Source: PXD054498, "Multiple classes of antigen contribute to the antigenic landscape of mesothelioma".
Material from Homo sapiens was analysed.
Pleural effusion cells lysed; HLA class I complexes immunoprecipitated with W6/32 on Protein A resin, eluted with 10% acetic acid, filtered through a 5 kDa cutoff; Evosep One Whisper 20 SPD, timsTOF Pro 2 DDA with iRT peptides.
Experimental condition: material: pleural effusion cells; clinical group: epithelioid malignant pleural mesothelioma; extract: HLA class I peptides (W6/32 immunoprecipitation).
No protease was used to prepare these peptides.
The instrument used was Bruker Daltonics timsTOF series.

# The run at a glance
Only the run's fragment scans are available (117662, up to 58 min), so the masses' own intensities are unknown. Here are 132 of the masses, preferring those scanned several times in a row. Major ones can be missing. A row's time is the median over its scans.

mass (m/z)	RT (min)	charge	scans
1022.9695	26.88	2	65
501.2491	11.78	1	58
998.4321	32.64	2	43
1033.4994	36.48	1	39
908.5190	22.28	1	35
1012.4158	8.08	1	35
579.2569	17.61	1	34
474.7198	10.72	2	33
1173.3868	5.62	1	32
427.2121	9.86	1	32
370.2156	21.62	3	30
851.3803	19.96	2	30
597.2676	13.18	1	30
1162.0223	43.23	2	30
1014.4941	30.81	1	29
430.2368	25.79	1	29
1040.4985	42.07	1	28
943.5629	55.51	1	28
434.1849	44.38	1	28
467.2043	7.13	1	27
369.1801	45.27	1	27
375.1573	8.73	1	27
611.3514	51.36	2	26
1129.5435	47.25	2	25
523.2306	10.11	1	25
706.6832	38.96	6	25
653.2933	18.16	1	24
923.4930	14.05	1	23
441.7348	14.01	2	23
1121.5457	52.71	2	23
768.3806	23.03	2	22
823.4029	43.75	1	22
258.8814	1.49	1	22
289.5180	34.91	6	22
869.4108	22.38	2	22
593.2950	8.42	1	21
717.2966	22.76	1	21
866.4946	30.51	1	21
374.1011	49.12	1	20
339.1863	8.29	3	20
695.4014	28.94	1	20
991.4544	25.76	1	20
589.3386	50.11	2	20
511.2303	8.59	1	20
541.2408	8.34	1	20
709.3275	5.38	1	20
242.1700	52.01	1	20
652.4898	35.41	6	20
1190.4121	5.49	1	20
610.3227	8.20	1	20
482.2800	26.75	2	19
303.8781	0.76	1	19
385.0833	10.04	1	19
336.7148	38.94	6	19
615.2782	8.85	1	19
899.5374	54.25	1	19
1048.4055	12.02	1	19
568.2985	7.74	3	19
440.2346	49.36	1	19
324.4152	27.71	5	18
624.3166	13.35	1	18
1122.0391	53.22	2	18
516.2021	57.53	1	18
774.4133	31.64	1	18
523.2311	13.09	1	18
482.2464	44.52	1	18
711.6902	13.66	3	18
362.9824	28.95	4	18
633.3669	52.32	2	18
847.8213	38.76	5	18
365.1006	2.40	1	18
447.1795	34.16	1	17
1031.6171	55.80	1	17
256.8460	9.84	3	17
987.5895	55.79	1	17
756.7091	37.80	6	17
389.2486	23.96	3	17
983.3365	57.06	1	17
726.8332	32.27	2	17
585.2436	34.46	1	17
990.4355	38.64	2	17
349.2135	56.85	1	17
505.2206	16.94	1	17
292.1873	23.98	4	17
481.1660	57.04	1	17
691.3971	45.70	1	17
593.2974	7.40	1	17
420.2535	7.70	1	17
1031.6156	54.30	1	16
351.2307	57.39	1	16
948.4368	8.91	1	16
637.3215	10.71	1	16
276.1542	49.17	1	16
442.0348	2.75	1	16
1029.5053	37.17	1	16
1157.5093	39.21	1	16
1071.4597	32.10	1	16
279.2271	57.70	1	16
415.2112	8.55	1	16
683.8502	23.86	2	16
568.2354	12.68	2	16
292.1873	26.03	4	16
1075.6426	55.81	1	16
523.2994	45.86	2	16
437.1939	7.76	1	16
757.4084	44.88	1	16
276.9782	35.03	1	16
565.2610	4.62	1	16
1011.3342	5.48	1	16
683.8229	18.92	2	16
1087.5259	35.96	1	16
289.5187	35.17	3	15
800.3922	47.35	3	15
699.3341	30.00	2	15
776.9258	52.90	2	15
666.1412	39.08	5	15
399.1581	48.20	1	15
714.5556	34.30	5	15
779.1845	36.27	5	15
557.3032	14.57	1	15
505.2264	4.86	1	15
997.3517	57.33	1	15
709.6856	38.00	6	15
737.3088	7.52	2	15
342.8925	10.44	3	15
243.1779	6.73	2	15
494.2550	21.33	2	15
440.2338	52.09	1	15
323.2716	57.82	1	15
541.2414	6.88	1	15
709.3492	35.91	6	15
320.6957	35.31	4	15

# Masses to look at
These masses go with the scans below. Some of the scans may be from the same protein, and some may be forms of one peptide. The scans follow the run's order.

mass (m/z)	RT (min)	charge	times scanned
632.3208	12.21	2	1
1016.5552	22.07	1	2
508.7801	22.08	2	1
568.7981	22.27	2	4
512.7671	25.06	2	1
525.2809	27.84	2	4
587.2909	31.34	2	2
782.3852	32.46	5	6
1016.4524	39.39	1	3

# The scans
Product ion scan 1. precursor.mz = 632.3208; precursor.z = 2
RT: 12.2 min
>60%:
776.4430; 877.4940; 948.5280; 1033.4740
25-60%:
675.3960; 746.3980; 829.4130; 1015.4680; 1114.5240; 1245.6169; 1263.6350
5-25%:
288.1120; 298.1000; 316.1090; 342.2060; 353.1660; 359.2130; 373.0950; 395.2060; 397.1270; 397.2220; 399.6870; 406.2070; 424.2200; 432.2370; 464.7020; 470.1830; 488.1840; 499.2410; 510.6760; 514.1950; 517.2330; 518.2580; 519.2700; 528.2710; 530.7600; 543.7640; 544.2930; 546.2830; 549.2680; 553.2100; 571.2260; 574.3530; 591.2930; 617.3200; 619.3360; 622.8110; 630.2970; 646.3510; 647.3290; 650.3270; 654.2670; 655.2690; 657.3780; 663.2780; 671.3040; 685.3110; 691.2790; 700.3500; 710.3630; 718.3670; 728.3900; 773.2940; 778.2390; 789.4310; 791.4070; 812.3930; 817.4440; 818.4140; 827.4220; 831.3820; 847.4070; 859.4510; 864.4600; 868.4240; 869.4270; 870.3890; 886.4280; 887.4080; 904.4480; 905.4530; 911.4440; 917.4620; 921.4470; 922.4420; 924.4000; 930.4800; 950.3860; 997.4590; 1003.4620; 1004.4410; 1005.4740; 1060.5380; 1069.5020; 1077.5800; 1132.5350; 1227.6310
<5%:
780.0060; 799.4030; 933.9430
Candidate sequences:
* GEEATTTKSQVL (confidence 99%)
Protein: Prolyl 4-hydroxylase subunit alpha-2 (P4HA2, O15460)
Explained peaks: y8 (877.4940); y7 (776.4430); b10 (1033.4740); y9 (948.5280); prec (1263.6350); b10-H2O (1015.4680); y6 (675.3960); b11-H2O (1114.5240); y5 (574.3530); b3 (316.1090); b9-H2O (887.4080); b6-H2O (571.2260); y10 (1077.5800); b5 (488.1840); b11 (1132.5350); y6-H2O (657.3780); internal-TTTK (432.2370); b5-H2O (470.1830); a10 (1005.4740); y10-NH3 (1060.5380); b3-H2O (298.1000); b10++ (517.2330); a3 (288.1120); y3-NH3 (342.2060)

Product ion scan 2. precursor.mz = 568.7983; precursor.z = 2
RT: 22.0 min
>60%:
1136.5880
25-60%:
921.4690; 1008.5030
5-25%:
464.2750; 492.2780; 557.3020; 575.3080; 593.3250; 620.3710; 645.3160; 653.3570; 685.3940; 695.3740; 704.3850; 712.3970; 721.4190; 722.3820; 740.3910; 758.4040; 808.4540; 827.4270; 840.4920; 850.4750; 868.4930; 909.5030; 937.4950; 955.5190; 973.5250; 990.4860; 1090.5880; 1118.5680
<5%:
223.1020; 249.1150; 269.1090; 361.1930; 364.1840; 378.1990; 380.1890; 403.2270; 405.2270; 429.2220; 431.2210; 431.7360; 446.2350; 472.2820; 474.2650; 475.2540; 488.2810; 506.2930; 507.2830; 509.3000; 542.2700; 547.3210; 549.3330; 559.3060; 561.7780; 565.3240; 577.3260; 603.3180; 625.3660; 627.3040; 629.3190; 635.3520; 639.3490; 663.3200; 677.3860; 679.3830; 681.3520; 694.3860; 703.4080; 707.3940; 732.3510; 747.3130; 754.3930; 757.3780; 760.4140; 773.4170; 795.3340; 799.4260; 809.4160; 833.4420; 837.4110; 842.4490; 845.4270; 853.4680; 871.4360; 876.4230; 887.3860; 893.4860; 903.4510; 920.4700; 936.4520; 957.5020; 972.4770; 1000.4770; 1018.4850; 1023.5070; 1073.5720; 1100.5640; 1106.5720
Candidate sequences:
* KSYLKTFSY (confidence 99%)
Protein: Aminopeptidase Q (LVRN, Q6Q4G3)
Explained peaks: prec (1136.5880); y8 (1008.5030); y7 (921.4690); y5 (645.3160); y6-H2O (740.3910); y6 (758.4040); b8 (955.5190); b7 (868.4930); b4 (492.2780); y8-H2O (990.4860); b7-H2O (850.4750); b5 (620.3710); b6 (721.4190); a7 (840.4920); b6-NH3 (704.3850); b8-H2O (937.4950); internal-YLKT (506.2930); y2 (269.1090); b4-NH3 (475.2540); y7-H2O (903.4510); internal-SYL (364.1840); b4-H2O (474.2650); y5-H2O (627.3040); b6-H2O (703.4080)

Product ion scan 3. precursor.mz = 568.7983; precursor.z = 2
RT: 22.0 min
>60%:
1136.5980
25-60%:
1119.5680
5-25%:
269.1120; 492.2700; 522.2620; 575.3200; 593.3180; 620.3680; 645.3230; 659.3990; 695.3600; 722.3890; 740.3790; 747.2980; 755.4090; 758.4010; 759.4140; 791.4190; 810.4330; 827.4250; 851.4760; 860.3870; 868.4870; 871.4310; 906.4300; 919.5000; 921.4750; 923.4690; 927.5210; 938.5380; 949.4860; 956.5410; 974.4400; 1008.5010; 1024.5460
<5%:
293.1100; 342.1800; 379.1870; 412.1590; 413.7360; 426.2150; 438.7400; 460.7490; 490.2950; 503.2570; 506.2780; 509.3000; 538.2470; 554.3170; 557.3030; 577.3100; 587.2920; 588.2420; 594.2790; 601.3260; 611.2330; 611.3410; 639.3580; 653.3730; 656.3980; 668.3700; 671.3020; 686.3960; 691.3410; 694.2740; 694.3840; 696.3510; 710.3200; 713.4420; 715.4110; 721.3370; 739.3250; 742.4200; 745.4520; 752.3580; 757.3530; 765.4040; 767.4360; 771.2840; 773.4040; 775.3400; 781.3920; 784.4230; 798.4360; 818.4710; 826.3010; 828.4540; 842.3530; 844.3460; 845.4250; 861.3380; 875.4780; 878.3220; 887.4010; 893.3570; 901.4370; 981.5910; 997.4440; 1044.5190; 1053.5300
Same precursor as scan 2 and at about the same time. Shared peaks include scan 2's b4, b5, b7, y2, y5, y6, y7 and y8.
Candidate sequences:
* KSYLKTFSY (confidence 99%)
Protein: Aminopeptidase Q (LVRN, Q6Q4G3)
Explained peaks: prec (1136.5980); y8 (1008.5010); y7 (921.4750); b7 (868.4870); y5 (645.3230); b4 (492.2700); y2 (269.1120); y6 (758.4010); y6-H2O (740.3790); b7-NH3 (851.4760); b5 (620.3680); b3 (379.1870)

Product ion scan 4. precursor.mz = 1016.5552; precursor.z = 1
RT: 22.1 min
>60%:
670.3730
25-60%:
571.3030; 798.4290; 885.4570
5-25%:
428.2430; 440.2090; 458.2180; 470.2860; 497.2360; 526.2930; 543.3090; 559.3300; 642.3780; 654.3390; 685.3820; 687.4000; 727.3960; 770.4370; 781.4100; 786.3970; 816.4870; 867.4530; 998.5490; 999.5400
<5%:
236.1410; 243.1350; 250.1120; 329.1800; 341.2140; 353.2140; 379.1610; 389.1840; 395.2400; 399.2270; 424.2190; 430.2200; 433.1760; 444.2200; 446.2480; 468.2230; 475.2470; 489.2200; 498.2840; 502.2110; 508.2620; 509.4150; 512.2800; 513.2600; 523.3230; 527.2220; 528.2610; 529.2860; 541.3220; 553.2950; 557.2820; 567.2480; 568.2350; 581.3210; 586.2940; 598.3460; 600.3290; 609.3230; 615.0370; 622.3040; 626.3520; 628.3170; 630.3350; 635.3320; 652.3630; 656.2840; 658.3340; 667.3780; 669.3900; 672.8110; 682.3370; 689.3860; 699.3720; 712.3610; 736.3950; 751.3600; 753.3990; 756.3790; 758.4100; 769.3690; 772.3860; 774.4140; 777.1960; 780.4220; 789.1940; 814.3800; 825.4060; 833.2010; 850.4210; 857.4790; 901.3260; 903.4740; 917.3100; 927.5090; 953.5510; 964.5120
Candidate sequences:
* AEKELVQSL (confidence 99%)
Protein: Prolyl 4-hydroxylase subunit alpha-2 (P4HA2, O15460)
Explained peaks: b6 (670.3730); b7 (798.4290); b5 (571.3030); b8 (885.4570); b4 (458.2180); a6 (642.3780); y7 (816.4870); prec-NH3 (999.5400); internal-KELV (470.2860); b8-H2O (867.4530); b7-NH3 (781.4100); a5 (543.3090); y5 (559.3300); a7 (770.4370); prec-H2O (998.5490); y4-H2O (428.2430); b4-H2O (440.2090); b5-H2O (553.2950); b7-H2O (780.4220); b6-H2O (652.3630); y8-H2O (927.5090); internal-LVQ (341.2140); y5-H2O (541.3220); a4 (430.2200); y4 (446.2480); b3 (329.1800); internal-EL (243.1350)

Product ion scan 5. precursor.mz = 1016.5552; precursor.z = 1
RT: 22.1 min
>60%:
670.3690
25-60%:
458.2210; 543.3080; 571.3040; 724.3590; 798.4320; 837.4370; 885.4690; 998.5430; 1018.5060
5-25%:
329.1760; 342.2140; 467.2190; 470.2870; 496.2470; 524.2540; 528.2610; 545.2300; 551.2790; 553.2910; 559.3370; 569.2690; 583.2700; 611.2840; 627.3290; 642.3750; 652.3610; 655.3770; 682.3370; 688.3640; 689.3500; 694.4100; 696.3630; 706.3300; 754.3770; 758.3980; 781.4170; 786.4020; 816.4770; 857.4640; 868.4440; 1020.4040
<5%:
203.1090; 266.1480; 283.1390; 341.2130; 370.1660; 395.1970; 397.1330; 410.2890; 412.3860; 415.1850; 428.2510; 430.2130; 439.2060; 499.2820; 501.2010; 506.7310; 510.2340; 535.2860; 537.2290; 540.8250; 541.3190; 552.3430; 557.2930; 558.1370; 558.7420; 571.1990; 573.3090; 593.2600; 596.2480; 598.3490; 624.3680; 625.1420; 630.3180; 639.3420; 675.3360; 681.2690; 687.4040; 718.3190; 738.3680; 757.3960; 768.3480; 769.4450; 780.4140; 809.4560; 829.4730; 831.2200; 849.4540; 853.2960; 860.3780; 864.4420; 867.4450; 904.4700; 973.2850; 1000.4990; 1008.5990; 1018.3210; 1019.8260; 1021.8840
Same precursor as scan 4 and at about the same time. Shared peaks include that scan's b3, b4, b5, b6, b7, b8, y5 and y7.
Candidate sequences:
* AEKELVQSL (confidence 99%)
Protein: Prolyl 4-hydroxylase subunit alpha-2 (P4HA2, O15460)
Explained peaks: b6 (670.3690); b5 (571.3040); prec-H2O (998.5430); b8 (885.4690); a5 (543.3080); b7 (798.4320); b4 (458.2210); b7-NH3 (781.4170); a6 (642.3750); b6-H2O (652.3610); y5 (559.3370); internal-KELV (470.2870); b8-NH3 (868.4440); b3 (329.1760); b5-H2O (553.2910); y7 (816.4770); a8 (857.4640); y4-H2O (428.2510); internal-LVQ (341.2130); b8-H2O (867.4450); y5-H2O (541.3190); b7-H2O (780.4140)

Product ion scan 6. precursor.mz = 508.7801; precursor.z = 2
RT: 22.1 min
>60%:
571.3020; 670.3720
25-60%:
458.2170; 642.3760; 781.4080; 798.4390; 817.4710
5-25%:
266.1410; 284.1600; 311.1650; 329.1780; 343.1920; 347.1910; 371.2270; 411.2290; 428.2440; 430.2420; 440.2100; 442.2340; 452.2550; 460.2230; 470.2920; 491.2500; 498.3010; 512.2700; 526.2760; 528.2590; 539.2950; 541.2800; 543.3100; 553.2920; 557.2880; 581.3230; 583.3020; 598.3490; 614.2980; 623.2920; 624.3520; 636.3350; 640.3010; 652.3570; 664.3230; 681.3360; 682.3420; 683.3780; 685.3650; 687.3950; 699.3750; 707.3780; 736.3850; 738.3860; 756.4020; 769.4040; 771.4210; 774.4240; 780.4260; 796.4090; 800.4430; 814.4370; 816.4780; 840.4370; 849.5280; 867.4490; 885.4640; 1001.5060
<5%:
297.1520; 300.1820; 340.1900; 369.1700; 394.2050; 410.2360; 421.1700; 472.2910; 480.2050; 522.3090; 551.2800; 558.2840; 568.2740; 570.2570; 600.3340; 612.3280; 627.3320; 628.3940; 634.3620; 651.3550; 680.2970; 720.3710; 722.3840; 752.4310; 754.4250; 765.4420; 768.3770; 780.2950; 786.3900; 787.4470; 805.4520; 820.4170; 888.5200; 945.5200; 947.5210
The same neutral mass as scan 4, at another charge and at about the same time. Recurring here: that scan's b3, b4, b5, b6, b7, b8 and y7.
Candidate sequences:
* AEKELVQSL (confidence 99%)
Protein: Prolyl 4-hydroxylase subunit alpha-2 (P4HA2, O15460)
Explained peaks: b6 (670.3720); b5 (571.3020); b7 (798.4390); b7-NH3 (781.4080); a6 (642.3760); b4 (458.2170); internal-KELV (470.2920); b6-H2O (652.3570); internal-KEL (371.2270); b7-H2O (780.4260); b8 (885.4640); a5 (543.3100); y7 (816.4780); b4-H2O (440.2100); b5-H2O (553.2920); b3 (329.1780); y3 (347.1910); b8-H2O (867.4490); y4-H2O (428.2440); b3-H2O (311.1650); y8 (945.5200)

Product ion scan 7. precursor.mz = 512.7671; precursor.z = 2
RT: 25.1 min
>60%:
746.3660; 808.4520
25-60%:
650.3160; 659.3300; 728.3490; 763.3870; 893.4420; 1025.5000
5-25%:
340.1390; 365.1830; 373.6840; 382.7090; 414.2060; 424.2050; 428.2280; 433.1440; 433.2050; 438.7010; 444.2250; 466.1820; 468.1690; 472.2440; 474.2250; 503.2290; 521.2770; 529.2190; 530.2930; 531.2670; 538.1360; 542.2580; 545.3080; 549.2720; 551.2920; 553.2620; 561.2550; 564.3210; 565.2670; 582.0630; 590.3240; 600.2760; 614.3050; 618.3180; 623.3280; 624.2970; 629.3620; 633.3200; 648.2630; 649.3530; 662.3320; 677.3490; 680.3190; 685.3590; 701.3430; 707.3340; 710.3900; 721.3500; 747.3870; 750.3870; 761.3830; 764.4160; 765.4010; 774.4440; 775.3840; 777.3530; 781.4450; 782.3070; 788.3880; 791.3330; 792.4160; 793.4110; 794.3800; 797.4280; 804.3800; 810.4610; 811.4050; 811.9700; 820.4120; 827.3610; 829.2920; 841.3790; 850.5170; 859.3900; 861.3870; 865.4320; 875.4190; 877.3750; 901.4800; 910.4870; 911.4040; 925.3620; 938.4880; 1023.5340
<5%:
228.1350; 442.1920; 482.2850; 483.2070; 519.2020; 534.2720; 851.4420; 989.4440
Candidate sequences:
* SESKVQSFL (confidence 99%)
Protein: Protein NOXP20 (FAM114A1, Q8IWE2)
Explained peaks: y7 (808.4520); b7 (746.3660); b6 (659.3300); b7-H2O (728.3490); b8 (893.4420); b5 (531.2670); a8 (865.4320); b8-H2O (875.4190); b8-NH3++ (438.7010); b7++ (373.6840)

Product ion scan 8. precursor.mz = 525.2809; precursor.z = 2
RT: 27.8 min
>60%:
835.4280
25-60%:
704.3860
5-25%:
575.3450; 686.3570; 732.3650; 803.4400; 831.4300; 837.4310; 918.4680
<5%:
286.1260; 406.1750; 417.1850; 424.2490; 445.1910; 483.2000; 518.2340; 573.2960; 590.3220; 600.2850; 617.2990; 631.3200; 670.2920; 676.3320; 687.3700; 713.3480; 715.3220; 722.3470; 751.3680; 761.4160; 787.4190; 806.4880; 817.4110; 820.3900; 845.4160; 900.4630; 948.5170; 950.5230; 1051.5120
Candidate sequences:
* TLMERTVSL (confidence 99%)
Protein: Protein NOXP20 (FAM114A1, Q8IWE2)
Explained peaks: y7 (835.4280); y6 (704.3860); b7 (831.4300); a7 (803.4400); b8 (918.4680); b6 (732.3650); y5 (575.3450); y7-H2O (817.4110); y8 (948.5170); b8-H2O (900.4630); b5 (631.3200); internal-MERT (518.2340); internal-MER (417.1850); y6-NH3 (687.3700)

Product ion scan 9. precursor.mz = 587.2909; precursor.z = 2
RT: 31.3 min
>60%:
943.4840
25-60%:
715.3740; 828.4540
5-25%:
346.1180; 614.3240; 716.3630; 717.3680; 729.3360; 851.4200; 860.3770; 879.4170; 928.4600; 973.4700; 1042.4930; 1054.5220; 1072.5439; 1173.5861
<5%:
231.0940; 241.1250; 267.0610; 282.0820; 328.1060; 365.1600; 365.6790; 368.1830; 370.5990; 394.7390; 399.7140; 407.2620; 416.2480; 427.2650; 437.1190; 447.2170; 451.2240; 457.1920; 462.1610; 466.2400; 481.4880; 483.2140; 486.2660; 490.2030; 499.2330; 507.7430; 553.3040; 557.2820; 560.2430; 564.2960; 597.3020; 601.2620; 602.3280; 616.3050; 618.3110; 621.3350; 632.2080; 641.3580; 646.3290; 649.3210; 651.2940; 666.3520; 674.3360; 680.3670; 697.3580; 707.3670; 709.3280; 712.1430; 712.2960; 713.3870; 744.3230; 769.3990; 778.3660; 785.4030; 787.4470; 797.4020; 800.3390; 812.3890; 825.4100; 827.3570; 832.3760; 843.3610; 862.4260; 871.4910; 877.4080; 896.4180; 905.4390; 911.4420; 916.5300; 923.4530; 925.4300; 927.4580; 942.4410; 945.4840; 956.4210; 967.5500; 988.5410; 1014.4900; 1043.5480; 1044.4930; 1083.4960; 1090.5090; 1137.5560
Candidate sequences:
* TEDITRYYL (confidence 99%)
Protein: Protein 4.1 (EPB41, P11171) (or a close relative)
Explained peaks: y7 (943.4840); y5 (715.3740); y6 (828.4540); b7 (879.4170); b3 (346.1180); prec (1173.5861); y4 (614.3240); y8 (1072.5439); b8 (1042.4930); y8-H2O (1054.5220); a7 (851.4200); b6 (716.3630); a8 (1014.4900); b3-H2O (328.1060); y4-NH3 (597.3020); internal-DITR (486.2660); y5-H2O (697.3580); b2 (231.0940); b7-NH3 (862.4260); b5 (560.2430)

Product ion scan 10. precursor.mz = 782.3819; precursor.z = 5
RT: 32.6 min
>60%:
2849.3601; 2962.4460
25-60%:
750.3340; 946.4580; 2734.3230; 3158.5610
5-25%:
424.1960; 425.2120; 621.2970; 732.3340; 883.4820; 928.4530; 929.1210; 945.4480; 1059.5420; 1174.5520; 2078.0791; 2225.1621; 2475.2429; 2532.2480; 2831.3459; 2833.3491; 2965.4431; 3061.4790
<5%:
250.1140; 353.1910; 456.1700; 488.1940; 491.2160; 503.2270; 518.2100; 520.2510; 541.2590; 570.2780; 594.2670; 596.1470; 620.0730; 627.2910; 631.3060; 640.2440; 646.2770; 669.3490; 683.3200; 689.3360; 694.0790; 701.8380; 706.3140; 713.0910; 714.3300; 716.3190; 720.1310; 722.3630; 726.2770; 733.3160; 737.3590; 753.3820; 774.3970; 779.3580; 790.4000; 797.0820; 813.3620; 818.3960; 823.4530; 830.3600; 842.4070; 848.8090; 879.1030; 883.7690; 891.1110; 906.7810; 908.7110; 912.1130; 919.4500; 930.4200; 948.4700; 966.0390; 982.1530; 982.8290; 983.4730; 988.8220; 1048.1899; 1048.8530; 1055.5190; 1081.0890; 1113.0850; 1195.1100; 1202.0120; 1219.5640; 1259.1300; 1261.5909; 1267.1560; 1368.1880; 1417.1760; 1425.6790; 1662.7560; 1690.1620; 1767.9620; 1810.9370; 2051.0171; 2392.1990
Candidate sequences: unknown

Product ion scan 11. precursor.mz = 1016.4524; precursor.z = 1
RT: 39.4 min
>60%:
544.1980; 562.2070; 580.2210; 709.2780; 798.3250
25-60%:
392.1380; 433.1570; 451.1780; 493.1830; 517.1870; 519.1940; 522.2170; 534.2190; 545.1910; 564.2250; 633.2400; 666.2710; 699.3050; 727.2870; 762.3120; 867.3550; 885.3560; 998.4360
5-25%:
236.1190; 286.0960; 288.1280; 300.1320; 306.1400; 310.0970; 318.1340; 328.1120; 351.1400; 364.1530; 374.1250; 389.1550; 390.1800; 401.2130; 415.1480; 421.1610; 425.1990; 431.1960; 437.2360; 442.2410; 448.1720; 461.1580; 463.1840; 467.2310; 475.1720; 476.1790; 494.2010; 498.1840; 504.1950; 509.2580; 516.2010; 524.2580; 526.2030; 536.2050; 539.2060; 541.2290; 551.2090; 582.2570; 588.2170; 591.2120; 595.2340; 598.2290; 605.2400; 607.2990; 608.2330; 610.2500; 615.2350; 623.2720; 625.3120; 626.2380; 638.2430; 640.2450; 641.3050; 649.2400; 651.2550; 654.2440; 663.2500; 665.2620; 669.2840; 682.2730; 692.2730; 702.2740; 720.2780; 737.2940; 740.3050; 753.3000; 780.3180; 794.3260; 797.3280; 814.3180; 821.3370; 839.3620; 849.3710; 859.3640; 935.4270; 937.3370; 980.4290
Candidate sequences:
* FEDTSFASL (confidence 99%)
Protein: ATP-dependent RNA helicase DDX18 (DDX18, Q9NVP1)
Explained peaks: b5-H2O (562.2070); b6-H2O (709.2780); b7 (798.3250); b5 (580.2210); b6 (727.2870); b3 (392.1380); b8 (885.3560); b8-H2O (867.3550); b4 (493.1830); internal-DTSF (451.1780); prec-H2O (998.4360); internal-EDTS (433.1570); b7-H2O (780.3180); internal-SFA (306.1400); y6 (625.3120); y6-H2O (607.2990); y4 (437.2360); b4-H2O (475.1720); internal-SFA-H2O (288.1280)

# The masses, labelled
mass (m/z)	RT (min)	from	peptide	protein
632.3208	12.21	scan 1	GEEATTTKSQVL	P4HA2
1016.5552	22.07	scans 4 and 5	AEKELVQSL	P4HA2
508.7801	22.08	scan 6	AEKELVQSL	P4HA2
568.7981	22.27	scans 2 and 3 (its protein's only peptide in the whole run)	KSYLKTFSY	LVRN (rests on one peptide)
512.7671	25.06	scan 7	SESKVQSFL	FAM114A1
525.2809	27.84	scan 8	TLMERTVSL	FAM114A1
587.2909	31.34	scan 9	TEDITRYYL	EPB41 (or a close relative)
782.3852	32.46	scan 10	unknown	-
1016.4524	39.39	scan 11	FEDTSFASL	DDX18

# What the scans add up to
- Scans 1, 4, 5 and 6: 2 peptides of Prolyl 4-hydroxylase subunit alpha-2 (P4HA2, O15460). These scans cover residues 36-44 and 199-210 of its 535 residues.
- Scans 7 and 8: 2 peptides of Protein NOXP20 (FAM114A1, Q8IWE2). These scans cover residues 254-262 and 312-320 of its 563 residues.